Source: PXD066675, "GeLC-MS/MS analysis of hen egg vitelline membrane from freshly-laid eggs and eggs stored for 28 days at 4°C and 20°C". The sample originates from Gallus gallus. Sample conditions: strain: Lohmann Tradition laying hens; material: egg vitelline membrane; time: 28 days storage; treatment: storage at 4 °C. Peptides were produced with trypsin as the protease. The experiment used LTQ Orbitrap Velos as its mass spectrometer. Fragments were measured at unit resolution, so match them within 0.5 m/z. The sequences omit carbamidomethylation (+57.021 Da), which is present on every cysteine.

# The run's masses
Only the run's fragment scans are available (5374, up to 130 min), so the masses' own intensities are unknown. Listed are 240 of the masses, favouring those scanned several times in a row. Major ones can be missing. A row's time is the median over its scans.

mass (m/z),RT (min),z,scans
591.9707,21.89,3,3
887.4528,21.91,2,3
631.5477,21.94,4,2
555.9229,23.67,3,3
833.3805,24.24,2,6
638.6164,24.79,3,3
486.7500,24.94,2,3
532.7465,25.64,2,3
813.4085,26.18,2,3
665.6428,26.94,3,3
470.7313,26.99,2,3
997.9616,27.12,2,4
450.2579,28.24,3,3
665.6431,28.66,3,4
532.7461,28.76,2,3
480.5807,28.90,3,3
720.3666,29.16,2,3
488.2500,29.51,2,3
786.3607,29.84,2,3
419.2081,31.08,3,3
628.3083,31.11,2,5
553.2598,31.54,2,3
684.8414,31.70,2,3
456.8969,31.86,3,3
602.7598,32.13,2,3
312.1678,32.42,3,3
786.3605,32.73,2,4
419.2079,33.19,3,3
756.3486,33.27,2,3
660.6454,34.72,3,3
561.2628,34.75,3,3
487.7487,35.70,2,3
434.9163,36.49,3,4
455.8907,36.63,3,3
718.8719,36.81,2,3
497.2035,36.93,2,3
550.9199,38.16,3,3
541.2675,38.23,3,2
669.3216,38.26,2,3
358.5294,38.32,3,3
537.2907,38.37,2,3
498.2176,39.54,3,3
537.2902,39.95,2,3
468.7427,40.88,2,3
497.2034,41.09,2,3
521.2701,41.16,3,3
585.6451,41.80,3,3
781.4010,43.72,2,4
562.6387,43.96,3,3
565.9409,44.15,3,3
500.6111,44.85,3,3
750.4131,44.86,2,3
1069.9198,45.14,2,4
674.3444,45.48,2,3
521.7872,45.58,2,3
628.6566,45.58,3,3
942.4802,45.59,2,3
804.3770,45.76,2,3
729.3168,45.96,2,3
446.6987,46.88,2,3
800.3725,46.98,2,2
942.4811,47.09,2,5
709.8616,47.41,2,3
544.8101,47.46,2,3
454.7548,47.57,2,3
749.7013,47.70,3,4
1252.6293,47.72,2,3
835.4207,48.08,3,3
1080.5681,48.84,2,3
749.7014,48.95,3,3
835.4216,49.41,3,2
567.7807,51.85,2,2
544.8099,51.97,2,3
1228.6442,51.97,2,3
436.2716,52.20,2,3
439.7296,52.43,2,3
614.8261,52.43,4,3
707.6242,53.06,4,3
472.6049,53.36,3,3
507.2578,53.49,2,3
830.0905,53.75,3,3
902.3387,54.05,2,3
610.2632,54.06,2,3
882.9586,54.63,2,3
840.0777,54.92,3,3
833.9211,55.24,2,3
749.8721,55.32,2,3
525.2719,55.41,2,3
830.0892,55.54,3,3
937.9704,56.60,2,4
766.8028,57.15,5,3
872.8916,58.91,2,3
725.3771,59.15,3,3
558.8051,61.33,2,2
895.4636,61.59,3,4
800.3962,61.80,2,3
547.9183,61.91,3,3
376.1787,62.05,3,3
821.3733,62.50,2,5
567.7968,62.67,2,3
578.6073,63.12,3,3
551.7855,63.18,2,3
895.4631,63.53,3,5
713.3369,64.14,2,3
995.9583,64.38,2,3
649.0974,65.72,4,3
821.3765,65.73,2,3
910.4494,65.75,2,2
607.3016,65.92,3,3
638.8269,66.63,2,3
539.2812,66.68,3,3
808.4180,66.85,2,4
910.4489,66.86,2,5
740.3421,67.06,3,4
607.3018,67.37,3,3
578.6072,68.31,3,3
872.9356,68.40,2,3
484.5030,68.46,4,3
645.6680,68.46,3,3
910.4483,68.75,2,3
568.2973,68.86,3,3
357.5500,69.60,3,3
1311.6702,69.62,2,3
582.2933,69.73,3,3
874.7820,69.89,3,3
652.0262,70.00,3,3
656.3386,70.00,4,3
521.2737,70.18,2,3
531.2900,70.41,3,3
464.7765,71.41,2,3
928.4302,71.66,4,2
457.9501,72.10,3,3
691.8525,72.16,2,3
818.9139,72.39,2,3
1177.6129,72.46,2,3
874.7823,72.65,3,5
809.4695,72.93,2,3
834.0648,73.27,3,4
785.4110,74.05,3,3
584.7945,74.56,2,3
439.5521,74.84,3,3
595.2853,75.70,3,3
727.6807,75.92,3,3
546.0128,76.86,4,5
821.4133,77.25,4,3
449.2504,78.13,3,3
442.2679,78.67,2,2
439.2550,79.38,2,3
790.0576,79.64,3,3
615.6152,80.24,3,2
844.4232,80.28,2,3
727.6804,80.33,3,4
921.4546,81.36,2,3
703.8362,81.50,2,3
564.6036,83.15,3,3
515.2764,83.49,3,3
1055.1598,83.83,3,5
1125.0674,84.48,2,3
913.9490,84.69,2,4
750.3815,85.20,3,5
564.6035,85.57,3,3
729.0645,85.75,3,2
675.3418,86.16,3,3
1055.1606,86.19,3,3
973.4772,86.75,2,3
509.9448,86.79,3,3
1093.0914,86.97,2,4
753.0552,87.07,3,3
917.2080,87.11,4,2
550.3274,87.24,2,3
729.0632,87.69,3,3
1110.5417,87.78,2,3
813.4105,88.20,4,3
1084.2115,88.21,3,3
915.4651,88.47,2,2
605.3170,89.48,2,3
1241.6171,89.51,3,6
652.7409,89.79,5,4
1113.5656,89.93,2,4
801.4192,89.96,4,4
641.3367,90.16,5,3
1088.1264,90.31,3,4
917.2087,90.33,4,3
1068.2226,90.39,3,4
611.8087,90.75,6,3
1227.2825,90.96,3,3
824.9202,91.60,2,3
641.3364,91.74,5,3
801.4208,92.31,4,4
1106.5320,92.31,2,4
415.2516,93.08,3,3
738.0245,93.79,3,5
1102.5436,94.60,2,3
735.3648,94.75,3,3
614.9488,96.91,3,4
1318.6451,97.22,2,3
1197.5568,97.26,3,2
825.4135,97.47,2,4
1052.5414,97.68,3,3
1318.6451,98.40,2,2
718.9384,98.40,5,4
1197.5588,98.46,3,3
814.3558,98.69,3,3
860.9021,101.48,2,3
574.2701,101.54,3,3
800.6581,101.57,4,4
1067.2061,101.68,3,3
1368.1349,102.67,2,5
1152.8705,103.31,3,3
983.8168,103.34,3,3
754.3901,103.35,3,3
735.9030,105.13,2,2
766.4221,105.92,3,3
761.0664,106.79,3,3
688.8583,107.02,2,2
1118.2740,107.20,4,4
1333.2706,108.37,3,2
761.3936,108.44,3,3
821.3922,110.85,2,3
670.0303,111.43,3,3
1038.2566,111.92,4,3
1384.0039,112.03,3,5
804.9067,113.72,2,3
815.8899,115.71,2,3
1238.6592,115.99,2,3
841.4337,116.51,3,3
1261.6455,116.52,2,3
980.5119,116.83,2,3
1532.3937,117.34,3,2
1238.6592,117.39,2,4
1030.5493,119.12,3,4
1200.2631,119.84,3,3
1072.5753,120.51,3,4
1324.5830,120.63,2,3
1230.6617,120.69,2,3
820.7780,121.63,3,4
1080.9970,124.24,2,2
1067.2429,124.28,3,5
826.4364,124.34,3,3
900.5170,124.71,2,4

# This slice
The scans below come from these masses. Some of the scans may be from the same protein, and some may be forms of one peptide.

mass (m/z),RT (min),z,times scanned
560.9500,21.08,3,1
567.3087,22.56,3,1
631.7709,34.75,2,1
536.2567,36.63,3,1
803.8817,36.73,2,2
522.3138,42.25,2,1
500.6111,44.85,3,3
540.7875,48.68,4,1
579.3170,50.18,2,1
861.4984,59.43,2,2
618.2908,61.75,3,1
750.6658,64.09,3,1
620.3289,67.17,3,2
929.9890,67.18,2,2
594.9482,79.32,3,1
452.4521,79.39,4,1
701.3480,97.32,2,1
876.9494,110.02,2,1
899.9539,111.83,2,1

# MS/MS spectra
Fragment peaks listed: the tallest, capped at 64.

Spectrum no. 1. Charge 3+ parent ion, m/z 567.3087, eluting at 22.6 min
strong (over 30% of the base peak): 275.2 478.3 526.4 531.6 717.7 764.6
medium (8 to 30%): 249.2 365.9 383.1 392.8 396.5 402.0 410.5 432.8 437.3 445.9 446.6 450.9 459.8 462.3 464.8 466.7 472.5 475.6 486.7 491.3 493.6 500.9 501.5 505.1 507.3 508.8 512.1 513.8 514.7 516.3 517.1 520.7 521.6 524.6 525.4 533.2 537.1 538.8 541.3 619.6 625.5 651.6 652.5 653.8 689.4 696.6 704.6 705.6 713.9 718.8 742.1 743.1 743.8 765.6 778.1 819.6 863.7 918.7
Peak annotations:
ion	m/z
y2	275.2
y5	651.6
y6	764.6
y7	863.7
y13++	717.7
b10++	525.4
b2-H2O	249.2
y6 iso1	765.6
First choice: EHGKGTNLVLFNDKK (fairly confident, 90%)

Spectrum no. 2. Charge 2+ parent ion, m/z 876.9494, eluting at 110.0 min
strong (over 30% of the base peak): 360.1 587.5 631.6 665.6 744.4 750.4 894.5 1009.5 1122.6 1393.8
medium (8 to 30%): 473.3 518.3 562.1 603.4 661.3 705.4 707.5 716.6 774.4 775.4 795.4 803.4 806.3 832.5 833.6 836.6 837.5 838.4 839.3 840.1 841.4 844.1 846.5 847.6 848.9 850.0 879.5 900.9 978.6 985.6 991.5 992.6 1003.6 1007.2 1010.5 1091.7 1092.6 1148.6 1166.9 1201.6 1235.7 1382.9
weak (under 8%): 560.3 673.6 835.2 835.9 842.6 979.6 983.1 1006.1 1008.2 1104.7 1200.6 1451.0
Peak annotations:
ion	m/z
y3	360.1
y4	473.3
y5	587.5
y6	750.4
y7	837.5
y8	894.5
y9	1009.5
y10	1122.6
y10++	562.1
y11	1235.7
b5	518.3
b7	744.4
b10	1003.6
b13	1393.8
y9-H2O	991.5
y10-H2O	1104.7
b10-H2O	985.6
b11-H2O	1148.6
a6	603.4
y7 iso1	838.4
y9 iso1	1010.5
First choice: ADIAFLIDGSYNIGQR (confident, 99%)

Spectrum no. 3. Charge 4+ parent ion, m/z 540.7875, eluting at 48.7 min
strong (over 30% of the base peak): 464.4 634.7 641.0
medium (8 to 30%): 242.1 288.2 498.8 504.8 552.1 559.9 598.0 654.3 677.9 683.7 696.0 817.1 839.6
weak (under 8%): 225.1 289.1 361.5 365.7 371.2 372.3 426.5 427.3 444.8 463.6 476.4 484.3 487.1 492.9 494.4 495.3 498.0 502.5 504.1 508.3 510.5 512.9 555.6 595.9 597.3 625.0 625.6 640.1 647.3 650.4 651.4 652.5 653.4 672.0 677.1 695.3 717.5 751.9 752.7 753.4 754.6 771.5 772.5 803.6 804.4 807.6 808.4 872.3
Peak annotations:
ion	m/z
y2	288.2
y12+++	464.4
y14++	803.6
y15+++	559.9
b2	242.1
b3	371.2
b7	771.5
b10++	498.8
b3 iso1	372.3
b7 iso1	772.5
First choice: IQEIATDPGAEKNYKVDLR (fairly confident, 90%)

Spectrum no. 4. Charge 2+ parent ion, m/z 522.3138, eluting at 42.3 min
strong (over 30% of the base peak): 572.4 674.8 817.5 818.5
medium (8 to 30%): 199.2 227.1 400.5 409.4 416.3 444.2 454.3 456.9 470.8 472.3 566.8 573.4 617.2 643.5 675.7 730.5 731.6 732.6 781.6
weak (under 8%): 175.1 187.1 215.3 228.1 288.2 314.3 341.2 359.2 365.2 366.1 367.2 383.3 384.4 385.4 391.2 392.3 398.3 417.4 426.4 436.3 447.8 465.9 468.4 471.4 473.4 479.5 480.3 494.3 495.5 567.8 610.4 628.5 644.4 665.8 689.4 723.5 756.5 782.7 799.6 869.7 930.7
Peak annotations:
ion	m/z
y1	175.1
y2	288.2
y3	416.3
y5	572.4
y6	643.5
y7	730.5
y8	817.5
y8++	409.4
y9	930.7
y9++	465.9
b2	227.1
b3	314.3
b5	472.3
b7	628.5
b8	756.5
b9	869.7
y8-H2O	799.6
y8-H2O++	400.5
y9-H2O++	456.9
b4-H2O	383.3
b5-H2O	454.3
b7-H2O	610.4
a2	199.2
b4-H2O iso1	384.4
y3 iso1	417.4
b5 iso1	473.4
y5 iso1	573.4
y6 iso1	644.4
y7 iso1	731.6
y8 iso1	818.5
First choice: ILSSAGVQIR (confident, 99%)

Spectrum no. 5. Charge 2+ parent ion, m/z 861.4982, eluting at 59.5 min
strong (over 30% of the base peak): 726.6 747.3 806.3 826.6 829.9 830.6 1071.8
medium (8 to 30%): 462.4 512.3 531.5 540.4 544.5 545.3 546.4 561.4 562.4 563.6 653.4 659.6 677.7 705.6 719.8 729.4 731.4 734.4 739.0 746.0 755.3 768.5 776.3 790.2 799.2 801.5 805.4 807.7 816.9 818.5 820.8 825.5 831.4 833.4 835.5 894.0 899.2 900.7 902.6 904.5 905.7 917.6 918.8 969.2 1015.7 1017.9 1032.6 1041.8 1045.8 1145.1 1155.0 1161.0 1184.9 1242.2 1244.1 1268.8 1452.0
Peak annotations:
ion	m/z
y5	562.4
y7	805.4
y8	904.5
y11	1268.8
b7	818.5
b8	917.6
b9	1045.8
b7-NH3	801.5
a5	540.4
y8 iso1	905.7
First choice: NLLLNHIVKDQLSSK (confident, 99%)

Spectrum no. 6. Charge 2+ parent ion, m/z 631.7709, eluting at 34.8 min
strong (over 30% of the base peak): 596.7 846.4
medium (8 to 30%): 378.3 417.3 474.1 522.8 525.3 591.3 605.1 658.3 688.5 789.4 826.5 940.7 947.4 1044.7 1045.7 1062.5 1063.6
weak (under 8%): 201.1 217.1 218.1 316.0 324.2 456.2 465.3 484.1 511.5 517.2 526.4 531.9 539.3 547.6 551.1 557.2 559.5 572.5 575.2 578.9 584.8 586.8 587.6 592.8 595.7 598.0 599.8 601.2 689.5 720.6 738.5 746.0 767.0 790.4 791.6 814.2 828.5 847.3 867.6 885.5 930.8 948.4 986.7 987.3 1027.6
Peak annotations:
ion	m/z
y3	378.3
y4	525.3
y5	688.5
y6	789.4
y7	846.4
y8	947.4
y9	1062.5
y10++	596.7
b3	316.0
b4	417.3
b6	575.2
b8	885.5
y7-H2O	828.5
y9-H2O++	522.8
b5-H2O	456.2
b6-H2O	557.2
b5 or y8++	474.1
y4 iso1	526.4
y5 iso1	689.5
y6 iso1	790.4
y7 iso1	847.3
y8 iso1	948.4
First choice: AEDTGTYFCAK (confident, 99%)

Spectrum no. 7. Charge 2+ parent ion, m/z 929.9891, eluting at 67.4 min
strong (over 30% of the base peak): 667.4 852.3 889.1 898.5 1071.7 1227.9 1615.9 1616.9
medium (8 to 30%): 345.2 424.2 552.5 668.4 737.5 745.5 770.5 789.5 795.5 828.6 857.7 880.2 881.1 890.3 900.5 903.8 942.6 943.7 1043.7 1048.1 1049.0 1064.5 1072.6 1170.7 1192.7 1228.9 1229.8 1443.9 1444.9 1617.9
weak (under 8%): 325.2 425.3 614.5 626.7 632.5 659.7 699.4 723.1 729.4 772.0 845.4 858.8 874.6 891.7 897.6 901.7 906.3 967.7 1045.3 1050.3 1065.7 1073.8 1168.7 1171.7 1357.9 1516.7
Peak annotations:
ion	m/z
y7	667.4
y8	795.5
y9	942.6
y10	1071.7
y11	1170.7
y12	1227.9
y14	1443.9
y15++	772.0
y16++	852.3
b6	632.5
b10	1064.5
b11	1192.7
b15	1516.7
b16	1615.9
y3-H2O	325.2
y6-H2O	552.5
b8-H2O	770.5
y7 iso1	668.4
y9 iso1	943.7
y10 iso1	1072.6
y11 iso1	1171.7
y12 iso1	1228.9
y14 iso1	1444.9
b16 iso1	1616.9
First choice: GVCVSEGVEFKPGAVVPK (confident, 99%)

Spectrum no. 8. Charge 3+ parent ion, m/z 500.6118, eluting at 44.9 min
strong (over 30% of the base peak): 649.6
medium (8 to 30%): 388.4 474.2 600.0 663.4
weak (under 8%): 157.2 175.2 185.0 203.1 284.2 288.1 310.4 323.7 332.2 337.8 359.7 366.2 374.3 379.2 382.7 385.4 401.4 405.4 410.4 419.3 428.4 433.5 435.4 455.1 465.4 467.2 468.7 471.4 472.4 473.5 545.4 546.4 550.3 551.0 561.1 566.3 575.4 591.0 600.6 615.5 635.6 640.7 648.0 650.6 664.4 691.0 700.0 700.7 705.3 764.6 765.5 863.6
Peak annotations:
ion	m/z
y6	663.4
y7	764.6
y10++	550.3
y11++	600.0
y12++	649.6
y13++	700.0
b2	203.1
b4	401.4
b8++	419.3
a2	175.2
y6 iso1	664.4
y7 iso1	765.5
First choice: TTVVVHVTPSFQGK (confident, 99%)

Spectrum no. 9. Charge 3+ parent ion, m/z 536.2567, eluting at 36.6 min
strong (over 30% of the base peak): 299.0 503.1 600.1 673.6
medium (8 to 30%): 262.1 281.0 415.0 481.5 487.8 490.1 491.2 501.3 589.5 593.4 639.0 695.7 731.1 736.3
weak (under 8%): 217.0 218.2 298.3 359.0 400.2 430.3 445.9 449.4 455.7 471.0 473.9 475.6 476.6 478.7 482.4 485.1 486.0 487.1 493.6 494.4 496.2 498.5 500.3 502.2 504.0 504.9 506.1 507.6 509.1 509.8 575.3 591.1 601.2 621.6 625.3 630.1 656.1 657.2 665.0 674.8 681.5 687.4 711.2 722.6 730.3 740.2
Peak annotations:
ion	m/z
y5	593.4
y8++	503.1
y10++	600.1
y11++	673.6
b2	262.1
b9++	589.5
b10++	639.0
b11++	695.7
b12++	731.1
First choice: FNFHGNCHYVLAK (confident, 99%)

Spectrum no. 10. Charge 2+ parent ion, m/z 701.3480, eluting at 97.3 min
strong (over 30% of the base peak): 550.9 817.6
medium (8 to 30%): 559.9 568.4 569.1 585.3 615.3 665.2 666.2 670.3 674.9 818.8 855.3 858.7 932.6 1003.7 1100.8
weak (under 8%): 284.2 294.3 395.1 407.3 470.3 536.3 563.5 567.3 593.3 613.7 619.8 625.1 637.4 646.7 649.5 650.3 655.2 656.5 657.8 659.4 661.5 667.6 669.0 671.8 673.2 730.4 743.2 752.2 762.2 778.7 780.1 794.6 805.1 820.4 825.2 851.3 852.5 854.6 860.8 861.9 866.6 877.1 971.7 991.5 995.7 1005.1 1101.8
Peak annotations:
ion	m/z
y2	294.3
y5	649.5
y7	817.6
y8	932.6
y9	1003.7
y10	1100.8
y10++	550.9
y11++	615.3
b5	470.3
b6	585.3
b9	866.6
b10	995.7
b3-H2O	284.2
b6-H2O	567.3
b6-NH3	568.4
y7 iso1	818.8
y10 iso1	1101.8
First choice: GDEPADPALEIFK (confident, 99%)

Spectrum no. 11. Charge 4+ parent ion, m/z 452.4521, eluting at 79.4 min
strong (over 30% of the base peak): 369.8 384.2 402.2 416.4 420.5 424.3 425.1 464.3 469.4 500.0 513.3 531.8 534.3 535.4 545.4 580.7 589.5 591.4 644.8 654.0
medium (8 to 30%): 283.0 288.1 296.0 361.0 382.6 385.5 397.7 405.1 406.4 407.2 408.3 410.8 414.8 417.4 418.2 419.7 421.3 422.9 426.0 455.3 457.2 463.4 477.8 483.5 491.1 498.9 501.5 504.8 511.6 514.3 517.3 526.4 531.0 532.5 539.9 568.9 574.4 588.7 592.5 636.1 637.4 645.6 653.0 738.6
Peak annotations:
ion	m/z
y4	534.3
y5	591.4
y11++	589.5
y12++	654.0
b5	402.2
b10++	464.3
b11++	500.0
b12++	535.4
b14++	637.4
y4-NH3	517.3
y5 iso1	592.5
First choice: TATGAVEDSAAAFGNSWK and an aluminium ion in place of three protons (+23.958 Da), position not fixed by the fragments (tentative, 40%); alternatively another sequence or form (tentative, 60%)

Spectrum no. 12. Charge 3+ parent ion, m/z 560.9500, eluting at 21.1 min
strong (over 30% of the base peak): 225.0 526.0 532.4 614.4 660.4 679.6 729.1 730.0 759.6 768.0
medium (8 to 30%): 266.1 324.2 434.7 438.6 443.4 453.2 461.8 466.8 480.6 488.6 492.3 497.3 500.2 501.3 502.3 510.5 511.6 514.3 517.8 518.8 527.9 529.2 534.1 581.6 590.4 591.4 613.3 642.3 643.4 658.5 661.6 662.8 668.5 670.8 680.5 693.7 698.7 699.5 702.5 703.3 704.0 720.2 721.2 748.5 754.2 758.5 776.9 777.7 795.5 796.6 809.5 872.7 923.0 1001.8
Peak annotations:
ion	m/z
y4	500.2
y5	660.4
y6	759.6
y7	872.7
y8	1001.8
y8++	501.3
y11++	679.6
y12++	729.1
y13+++	532.4
b2	225.0
b3	324.2
b5	581.6
b7	809.5
b8++	461.8
b9++	511.6
b12++	699.5
b13++	768.0
y5 iso1	661.6
First choice: SHVEKVELVCSEHK (confident, 99%)

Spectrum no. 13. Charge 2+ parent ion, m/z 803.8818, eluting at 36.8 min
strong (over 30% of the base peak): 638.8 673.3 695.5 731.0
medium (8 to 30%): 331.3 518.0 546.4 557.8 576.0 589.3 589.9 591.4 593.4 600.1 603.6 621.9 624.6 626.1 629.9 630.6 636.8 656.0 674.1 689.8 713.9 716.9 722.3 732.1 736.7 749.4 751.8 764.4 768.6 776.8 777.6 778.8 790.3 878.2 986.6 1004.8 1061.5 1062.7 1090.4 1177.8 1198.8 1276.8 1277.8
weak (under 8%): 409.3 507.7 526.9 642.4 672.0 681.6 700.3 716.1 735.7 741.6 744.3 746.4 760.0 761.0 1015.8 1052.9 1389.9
The same neutral mass as scan 9, at another charge and at about the same time. Shared peaks include scan 9's b10++, b11++, y5, y10++ and y11++.
Peak annotations:
ion	m/z
y3	331.3
y5	593.4
y8	1004.8
y9	1061.5
y10	1198.8
y10++	600.1
y11++	673.3
b3	409.3
b4	546.4
b5	603.6
b10	1276.8
b10++	638.8
b11	1389.9
b11++	695.5
b6-NH3	700.3
b10 iso1	1277.8
First choice: FNFHGNCHYVLAK (confident, 99%)

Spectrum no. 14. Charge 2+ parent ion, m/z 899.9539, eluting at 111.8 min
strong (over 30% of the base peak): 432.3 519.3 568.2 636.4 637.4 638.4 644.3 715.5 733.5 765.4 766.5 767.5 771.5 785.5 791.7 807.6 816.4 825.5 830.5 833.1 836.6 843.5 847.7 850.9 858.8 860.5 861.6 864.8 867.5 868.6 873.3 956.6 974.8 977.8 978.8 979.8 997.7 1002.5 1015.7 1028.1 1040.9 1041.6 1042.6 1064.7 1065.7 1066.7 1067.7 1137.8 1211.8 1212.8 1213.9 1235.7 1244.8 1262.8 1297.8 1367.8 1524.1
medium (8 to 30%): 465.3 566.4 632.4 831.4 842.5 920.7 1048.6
Peak annotations:
ion	m/z
y4	432.3
y5	519.3
y6	632.4
y7	733.5
y8	861.6
y9	974.8
y10	1137.8
b6	825.5
b11	1367.8
b7-H2O	920.7
b8-H2O	1048.6
First choice: SFYTYYLQTLSGVTR (confident, 99%)

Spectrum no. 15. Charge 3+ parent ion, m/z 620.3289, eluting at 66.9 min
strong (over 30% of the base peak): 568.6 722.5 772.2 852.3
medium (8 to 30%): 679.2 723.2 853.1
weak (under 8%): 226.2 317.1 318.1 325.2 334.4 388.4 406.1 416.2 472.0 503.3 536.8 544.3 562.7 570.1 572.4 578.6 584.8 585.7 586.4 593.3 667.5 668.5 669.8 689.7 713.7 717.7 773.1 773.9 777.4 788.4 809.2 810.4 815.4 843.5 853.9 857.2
The same neutral mass as scan 7, at another charge. Recurring here: that scan's y7, y15++ and y16++.
Peak annotations:
ion	m/z
y7	667.5
y13++	679.2
y14++	722.5
y15++	772.2
y16++	852.3
y16+++	568.6
b3	317.1
b4	416.2
y7 iso1	668.5
First choice: GVCVSEGVEFKPGAVVPK (confident, 99%)

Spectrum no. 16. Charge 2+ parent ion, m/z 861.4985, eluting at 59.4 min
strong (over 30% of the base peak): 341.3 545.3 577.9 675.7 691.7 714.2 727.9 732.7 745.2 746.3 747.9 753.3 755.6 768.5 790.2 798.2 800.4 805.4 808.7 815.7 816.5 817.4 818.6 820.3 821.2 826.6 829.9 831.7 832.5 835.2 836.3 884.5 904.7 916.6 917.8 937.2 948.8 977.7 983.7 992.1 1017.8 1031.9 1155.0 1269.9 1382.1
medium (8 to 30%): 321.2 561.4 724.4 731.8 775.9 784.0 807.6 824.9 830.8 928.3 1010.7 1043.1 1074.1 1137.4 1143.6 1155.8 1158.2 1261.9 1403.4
Same precursor as scan 5 and at about the same time. Shared peaks include that scan's b7, y7 and y8.
Peak annotations:
ion	m/z
y3	321.2
y7	805.4
y8	904.7
y9	1017.8
y10	1155.0
y10++	577.9
y12	1382.1
y12++	691.7
b3	341.3
b7	818.6
b10-NH3	1143.6
y10 iso1	1155.8
First choice: NLLLNHIVKDQLSSK (confident, 99%)

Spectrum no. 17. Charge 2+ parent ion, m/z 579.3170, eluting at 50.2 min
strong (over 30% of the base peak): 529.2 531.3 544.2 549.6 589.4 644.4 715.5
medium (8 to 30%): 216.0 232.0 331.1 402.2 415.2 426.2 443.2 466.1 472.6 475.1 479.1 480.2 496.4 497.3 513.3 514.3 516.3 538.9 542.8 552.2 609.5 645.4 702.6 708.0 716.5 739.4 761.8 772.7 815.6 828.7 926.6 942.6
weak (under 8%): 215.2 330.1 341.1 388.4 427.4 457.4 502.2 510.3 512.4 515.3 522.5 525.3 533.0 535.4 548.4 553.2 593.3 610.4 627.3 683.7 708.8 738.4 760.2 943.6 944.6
Peak annotations:
ion	m/z
y3	331.1
y4	402.2
y5	531.3
y6	644.4
y7	715.5
y9	942.6
y10++	529.2
b2	216.0
b3	330.1
b4	443.2
b5	514.3
b9	926.6
y2-NH3	215.2
y5-H2O	513.3
b4-NH3	426.2
b7-H2O	738.4
b7-NH3	739.4
a4	415.2
b5 iso1	515.3
y6 iso1	645.4
y7 iso1	716.5
y9 iso1	943.6
First choice: TNNLALEAVGR (confident, 99%)

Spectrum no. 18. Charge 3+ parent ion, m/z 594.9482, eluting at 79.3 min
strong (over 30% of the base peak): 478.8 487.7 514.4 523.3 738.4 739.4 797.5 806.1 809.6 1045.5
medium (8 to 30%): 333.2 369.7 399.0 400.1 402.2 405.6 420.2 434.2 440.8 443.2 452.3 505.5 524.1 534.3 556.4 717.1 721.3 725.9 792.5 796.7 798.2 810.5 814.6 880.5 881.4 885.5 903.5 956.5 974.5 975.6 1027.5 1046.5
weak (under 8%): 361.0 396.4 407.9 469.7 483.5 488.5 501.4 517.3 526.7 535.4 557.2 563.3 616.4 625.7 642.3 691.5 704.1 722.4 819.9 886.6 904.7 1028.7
Peak annotations:
ion	m/z
y2	333.2
y3	420.2
y4	534.3
y6	738.4
y6++	369.7
y7	809.6
y8	880.5
y8++	440.8
y12++	642.3
y13++	691.5
y16++	806.1
b5	402.2
b6	501.4
b10	903.5
b10++	452.3
b11	974.5
b11++	487.7
b12	1045.5
b12++	523.3
b16++	725.9
y4-NH3	517.3
b10-H2O++	443.2
b11-H2O++	478.8
b12-H2O	1027.5
b12-H2O++	514.4
b14-H2O++	616.4
b16-H2O++	717.1
y4 iso1	535.4
y6 iso1	739.4
y7 iso1	810.5
y8 iso1	881.4
b11 iso1	975.6
b12-H2O iso1	1028.7
b12 iso1	1046.5
First choice: TATGAVEDSAAAFGNSWK (confident, 99%)

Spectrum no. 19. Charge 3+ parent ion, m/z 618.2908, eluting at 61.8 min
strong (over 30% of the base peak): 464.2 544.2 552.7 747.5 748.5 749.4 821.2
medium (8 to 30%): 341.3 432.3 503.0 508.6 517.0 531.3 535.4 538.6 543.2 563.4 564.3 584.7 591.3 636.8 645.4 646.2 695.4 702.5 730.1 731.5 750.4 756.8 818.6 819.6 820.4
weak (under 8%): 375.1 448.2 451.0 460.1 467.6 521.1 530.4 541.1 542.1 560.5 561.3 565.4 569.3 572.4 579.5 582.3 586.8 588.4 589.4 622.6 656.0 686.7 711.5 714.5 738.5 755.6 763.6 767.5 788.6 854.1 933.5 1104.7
Peak annotations: none
First choice: no reliable match

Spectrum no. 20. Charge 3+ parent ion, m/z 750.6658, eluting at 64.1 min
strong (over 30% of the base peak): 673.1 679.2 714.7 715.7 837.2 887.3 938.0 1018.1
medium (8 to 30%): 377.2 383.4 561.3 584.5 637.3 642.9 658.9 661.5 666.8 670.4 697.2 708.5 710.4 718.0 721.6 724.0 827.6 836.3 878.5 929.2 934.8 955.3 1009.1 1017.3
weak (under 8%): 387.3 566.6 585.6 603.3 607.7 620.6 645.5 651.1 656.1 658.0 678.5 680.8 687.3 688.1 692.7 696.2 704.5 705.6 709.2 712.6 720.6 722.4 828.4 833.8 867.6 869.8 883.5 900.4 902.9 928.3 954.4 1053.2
Peak annotations:
ion	m/z
y3	383.4
y5	645.5
y7	883.5
y9++	584.5
y10++	658.0
y11++	714.7
y13++	836.3
y14++	887.3
y16++	1017.3
b3	377.2
b15++	934.8
y13-H2O++	827.6
b5-H2O	561.3
First choice: SECTTWGNFHFHTFDHVK (confident, 99%)

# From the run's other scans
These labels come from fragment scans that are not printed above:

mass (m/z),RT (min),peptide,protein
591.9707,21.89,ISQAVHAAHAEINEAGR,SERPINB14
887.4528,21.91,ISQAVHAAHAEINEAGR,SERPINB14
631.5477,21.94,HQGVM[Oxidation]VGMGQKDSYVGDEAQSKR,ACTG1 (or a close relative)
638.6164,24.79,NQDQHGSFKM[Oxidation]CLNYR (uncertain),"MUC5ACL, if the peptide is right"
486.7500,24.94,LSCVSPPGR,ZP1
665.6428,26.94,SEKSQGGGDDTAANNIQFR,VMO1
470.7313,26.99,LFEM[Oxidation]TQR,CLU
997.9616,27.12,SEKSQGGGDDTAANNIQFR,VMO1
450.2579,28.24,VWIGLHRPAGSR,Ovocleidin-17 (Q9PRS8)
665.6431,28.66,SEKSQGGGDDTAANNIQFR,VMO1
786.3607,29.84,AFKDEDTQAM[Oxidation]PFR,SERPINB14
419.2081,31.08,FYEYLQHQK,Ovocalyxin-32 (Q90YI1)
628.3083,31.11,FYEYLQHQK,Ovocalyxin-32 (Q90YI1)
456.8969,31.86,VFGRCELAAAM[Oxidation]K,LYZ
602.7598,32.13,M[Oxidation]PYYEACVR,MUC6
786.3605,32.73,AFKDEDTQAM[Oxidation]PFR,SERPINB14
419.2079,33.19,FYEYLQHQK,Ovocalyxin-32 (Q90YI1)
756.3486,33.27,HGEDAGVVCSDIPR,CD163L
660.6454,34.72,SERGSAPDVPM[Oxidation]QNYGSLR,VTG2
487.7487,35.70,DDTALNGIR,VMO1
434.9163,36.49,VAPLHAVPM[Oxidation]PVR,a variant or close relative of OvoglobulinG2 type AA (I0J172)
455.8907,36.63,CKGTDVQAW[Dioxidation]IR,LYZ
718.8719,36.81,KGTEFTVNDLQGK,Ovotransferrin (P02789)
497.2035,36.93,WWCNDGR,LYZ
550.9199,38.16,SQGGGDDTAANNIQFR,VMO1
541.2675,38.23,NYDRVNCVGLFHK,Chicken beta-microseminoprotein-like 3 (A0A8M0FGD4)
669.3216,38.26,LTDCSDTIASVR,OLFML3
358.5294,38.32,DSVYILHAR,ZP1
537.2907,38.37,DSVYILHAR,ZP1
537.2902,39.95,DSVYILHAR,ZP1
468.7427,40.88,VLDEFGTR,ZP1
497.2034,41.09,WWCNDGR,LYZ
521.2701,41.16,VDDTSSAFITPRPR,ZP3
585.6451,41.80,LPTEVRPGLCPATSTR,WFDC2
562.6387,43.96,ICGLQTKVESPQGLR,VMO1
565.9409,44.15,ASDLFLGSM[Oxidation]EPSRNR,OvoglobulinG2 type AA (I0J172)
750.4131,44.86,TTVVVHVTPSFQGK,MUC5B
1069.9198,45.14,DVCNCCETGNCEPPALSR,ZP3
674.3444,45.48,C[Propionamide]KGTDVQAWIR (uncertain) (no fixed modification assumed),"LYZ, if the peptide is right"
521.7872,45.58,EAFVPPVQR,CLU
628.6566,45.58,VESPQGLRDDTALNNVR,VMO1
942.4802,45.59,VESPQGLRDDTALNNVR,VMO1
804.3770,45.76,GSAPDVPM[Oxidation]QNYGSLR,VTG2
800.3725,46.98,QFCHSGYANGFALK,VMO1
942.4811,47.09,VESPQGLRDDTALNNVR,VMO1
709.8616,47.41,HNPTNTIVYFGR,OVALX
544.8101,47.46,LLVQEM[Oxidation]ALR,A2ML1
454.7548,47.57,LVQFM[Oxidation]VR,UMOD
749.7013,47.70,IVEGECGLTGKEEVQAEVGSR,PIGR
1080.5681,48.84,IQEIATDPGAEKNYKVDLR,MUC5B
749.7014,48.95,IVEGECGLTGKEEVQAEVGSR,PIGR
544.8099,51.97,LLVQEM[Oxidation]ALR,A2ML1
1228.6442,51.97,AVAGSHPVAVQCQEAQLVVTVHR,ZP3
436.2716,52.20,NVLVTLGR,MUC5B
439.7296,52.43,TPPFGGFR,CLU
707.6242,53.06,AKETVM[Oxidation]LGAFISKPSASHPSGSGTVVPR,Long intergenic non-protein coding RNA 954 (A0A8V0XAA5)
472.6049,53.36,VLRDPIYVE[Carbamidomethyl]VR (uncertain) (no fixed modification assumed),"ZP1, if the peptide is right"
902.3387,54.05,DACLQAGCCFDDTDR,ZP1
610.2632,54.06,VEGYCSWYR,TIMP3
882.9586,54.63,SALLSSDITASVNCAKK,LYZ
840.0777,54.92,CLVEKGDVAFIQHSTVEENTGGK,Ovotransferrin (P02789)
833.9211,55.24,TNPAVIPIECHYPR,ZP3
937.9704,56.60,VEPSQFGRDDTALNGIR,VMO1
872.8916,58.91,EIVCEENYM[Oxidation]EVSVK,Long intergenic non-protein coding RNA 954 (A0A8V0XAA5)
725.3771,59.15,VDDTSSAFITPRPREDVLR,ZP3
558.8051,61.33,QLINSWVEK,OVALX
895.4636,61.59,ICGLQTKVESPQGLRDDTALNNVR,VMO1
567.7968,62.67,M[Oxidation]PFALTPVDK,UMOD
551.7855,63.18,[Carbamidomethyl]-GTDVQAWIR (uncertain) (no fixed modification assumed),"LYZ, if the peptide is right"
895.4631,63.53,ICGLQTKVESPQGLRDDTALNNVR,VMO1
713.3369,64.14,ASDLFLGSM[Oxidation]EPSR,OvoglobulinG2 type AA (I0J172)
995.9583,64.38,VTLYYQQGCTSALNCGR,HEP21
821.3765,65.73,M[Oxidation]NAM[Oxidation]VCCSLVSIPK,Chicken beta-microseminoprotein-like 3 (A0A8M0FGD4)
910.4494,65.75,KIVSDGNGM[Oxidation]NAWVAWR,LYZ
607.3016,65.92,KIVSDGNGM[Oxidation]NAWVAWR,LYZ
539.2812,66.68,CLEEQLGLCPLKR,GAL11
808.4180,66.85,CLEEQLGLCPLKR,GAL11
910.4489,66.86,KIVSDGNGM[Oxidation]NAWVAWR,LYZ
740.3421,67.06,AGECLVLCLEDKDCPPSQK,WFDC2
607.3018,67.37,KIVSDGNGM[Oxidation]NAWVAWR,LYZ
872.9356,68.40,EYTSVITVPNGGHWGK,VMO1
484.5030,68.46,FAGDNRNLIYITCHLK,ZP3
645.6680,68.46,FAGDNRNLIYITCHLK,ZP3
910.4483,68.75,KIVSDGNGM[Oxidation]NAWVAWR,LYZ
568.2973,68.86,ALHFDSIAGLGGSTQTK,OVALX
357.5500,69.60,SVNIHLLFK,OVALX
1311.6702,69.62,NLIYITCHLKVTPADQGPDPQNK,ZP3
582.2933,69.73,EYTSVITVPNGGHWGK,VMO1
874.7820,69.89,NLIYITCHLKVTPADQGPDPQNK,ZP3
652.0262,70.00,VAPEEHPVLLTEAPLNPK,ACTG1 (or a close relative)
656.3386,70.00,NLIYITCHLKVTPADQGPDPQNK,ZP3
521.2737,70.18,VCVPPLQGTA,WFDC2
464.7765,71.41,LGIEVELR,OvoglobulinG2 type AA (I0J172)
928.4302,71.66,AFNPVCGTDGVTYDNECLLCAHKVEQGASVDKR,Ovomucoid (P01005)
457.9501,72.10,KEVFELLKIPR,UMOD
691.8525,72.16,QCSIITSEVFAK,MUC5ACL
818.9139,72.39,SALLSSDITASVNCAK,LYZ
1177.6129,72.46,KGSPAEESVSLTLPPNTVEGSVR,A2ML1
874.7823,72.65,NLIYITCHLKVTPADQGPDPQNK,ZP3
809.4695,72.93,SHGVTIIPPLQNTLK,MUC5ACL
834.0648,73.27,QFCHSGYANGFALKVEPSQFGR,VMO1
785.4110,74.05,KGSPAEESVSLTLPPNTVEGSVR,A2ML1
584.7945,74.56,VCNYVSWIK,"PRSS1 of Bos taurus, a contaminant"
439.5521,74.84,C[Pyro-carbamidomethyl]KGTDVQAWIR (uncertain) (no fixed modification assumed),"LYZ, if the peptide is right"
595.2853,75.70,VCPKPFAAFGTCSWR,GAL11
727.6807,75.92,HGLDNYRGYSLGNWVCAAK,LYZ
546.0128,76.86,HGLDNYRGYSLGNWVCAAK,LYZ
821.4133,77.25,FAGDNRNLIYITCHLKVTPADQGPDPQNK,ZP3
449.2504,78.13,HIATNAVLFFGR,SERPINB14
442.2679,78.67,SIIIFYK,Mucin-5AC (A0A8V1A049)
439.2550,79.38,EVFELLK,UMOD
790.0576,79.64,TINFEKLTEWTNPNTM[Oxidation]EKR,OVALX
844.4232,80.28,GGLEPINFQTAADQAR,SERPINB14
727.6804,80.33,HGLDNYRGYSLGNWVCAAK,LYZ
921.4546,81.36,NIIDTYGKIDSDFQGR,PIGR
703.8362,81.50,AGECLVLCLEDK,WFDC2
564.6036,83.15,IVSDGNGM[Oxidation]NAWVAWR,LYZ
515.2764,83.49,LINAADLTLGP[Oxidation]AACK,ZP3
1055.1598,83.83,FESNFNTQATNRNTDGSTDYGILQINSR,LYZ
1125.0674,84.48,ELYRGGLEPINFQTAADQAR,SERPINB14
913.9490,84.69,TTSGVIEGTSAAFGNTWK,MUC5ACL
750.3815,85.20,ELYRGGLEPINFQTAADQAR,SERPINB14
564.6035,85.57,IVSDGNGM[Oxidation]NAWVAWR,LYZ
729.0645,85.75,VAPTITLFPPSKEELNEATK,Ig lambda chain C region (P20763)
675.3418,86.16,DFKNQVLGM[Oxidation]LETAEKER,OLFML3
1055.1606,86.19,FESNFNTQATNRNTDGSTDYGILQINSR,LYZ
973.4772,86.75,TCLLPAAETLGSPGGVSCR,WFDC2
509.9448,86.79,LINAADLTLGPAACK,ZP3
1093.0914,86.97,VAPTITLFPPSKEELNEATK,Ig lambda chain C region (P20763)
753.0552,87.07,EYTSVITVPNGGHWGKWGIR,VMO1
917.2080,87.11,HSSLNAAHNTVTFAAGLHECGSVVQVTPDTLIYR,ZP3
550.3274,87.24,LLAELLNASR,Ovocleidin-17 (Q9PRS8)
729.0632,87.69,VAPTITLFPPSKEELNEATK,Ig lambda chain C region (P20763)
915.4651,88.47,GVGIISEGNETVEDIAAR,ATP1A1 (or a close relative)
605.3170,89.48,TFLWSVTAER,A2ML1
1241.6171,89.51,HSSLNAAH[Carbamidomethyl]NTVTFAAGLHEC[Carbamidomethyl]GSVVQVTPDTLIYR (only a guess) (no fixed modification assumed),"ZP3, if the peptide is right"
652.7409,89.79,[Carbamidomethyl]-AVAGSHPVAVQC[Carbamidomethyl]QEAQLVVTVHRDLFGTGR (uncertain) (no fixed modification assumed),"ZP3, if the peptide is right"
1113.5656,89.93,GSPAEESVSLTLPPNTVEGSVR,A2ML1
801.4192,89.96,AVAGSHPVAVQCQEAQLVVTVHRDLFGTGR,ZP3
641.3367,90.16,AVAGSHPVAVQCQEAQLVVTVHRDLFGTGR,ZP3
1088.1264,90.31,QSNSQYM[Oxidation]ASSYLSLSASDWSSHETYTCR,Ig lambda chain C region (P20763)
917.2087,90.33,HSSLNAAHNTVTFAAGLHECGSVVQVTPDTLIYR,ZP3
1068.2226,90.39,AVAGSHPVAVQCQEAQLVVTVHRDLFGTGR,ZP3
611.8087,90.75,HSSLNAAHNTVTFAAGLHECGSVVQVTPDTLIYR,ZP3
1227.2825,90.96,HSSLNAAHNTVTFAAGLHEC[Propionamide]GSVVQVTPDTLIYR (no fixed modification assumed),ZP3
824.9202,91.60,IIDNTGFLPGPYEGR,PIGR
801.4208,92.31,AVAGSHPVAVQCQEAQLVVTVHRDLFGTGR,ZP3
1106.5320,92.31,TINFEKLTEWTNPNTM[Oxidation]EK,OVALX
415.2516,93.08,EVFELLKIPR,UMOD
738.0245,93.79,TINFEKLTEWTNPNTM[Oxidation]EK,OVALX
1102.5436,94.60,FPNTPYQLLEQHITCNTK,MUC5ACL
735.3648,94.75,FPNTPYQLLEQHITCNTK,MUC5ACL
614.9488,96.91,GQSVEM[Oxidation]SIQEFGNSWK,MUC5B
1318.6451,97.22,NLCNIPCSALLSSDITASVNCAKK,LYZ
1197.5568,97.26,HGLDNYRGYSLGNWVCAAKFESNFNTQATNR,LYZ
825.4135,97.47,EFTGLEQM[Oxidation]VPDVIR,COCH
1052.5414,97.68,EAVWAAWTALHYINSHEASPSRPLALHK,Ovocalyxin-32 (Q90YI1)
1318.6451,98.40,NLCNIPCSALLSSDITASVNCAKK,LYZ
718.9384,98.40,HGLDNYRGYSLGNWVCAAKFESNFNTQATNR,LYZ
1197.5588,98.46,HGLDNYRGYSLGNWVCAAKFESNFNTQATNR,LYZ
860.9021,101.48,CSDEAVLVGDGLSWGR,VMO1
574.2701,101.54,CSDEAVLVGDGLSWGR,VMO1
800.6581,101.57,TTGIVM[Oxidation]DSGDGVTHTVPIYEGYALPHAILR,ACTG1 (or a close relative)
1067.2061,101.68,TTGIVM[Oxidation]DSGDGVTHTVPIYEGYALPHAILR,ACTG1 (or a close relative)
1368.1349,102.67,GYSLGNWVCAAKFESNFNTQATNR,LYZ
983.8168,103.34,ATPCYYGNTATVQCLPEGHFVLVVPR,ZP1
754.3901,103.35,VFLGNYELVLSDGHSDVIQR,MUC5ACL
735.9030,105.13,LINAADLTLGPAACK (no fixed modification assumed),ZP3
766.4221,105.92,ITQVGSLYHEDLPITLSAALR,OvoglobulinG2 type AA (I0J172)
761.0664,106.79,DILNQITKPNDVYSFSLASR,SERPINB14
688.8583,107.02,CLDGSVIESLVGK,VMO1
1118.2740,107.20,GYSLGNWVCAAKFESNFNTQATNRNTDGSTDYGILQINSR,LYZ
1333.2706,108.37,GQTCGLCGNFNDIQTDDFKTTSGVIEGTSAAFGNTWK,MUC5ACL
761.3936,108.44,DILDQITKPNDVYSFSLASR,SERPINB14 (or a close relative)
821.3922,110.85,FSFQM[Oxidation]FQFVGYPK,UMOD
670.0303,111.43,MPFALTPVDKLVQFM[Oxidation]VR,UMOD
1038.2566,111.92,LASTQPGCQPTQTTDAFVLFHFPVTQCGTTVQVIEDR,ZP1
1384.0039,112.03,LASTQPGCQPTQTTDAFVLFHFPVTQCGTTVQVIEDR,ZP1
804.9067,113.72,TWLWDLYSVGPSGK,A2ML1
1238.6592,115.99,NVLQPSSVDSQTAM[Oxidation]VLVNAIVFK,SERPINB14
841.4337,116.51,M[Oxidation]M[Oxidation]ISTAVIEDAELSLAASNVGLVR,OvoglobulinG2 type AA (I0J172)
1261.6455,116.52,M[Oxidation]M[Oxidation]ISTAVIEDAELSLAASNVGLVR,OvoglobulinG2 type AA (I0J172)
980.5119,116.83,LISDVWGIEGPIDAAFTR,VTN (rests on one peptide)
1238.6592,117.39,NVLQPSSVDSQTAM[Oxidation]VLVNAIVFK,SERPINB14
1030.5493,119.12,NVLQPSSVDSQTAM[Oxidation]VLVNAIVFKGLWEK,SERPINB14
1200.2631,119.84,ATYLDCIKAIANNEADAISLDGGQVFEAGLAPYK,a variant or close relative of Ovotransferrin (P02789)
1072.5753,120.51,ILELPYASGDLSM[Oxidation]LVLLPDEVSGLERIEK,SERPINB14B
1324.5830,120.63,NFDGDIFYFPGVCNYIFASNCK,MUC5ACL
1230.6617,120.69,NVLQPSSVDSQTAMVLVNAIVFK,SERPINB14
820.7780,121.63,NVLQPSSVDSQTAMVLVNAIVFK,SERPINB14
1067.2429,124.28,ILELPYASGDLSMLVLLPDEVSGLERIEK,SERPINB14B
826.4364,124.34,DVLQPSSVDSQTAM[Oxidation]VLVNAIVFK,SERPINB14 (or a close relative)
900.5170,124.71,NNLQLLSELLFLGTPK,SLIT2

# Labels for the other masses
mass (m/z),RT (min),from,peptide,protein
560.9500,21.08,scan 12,SHVEKVELVCSEHK,MUC5B
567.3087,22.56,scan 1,EHGKGTNLVLFNDKK,MUC5B
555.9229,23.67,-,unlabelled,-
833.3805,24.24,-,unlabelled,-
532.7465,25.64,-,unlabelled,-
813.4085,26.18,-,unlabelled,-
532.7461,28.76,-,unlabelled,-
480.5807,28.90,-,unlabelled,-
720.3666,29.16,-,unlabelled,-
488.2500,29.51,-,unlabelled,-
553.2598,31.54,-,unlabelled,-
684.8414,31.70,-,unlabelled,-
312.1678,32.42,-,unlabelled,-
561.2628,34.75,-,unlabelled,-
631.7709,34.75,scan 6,AEDTGTYFCAK,Ig-like domain-containing protein (A0A8V0XL71)
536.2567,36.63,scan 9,FNFHGNCHYVLAK,MUC5B
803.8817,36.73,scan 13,FNFHGNCHYVLAK,MUC5B
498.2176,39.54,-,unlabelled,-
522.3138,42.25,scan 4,ILSSAGVQIR,MUC5B
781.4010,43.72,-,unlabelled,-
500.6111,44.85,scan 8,TTVVVHVTPSFQGK,MUC5B
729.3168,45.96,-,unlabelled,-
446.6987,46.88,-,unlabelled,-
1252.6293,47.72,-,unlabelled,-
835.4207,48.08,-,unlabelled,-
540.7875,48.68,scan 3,IQEIATDPGAEKNYKVDLR,MUC5B
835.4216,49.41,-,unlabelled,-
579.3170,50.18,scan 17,TNNLALEAVGR,COCH
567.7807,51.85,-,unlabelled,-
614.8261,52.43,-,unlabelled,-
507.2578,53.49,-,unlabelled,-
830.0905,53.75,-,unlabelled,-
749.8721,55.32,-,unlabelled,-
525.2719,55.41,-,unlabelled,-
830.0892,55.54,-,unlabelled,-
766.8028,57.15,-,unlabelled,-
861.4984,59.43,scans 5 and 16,NLLLNHIVKDQLSSK,Transforming growth factor-beta-induced protein ig-h3 (O42390)
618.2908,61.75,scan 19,unlabelled,-
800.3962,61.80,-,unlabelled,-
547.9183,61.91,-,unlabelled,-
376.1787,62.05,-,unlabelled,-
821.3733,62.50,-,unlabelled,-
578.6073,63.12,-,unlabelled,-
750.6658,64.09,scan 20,SECTTWGNFHFHTFDHVK,MUC5B
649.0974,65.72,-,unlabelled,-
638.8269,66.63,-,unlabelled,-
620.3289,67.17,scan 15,GVCVSEGVEFKPGAVVPK,MUC5B
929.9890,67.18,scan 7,GVCVSEGVEFKPGAVVPK,MUC5B
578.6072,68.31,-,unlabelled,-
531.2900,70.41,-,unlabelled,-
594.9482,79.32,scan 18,TATGAVEDSAAAFGNSWK,MUC5B
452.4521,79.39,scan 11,TATGAVEDSAAAFGNSWK with an aluminium ion in place of three protons (+23.958 Da); the site is not settled (only a guess),"MUC5B, if the peptide is right"
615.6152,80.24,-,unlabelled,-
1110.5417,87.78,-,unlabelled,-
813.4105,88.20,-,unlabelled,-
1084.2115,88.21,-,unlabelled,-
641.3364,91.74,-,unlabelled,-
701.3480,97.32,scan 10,GDEPADPALEIFK,Transforming growth factor-beta-induced protein ig-h3 (O42390)
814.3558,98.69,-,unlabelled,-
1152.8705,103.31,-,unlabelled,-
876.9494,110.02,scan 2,ADIAFLIDGSYNIGQR,COCH
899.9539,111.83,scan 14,SFYTYYLQTLSGVTR,QSOX1
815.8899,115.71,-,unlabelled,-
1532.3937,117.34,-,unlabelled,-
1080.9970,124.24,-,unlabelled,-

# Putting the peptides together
- Scans 1, 3, 4, 7, 8, 9, 12, 13, 15, 18 and 20: 9 peptides of Mucin-5B (MUC5B, Q98UI9). These scans cover residues 36-53, 416-428, 500-509, 547-564, 941-959, 979-992, 1505-1519, 1870-1887 and 2071-2084 of its 2108 residues. Scan 11 may belong here too.
- Scans 2 and 17: 2 peptides of Cochlin (COCH, O42163). These scans cover residues 123-133 and 161-176 of its 547 residues.
- Scans 5, 10 and 16: 2 peptides of Transforming growth factor-beta-induced protein ig-h3 (O42390). These scans cover residues 425-439 and 635-647 of its 680 residues.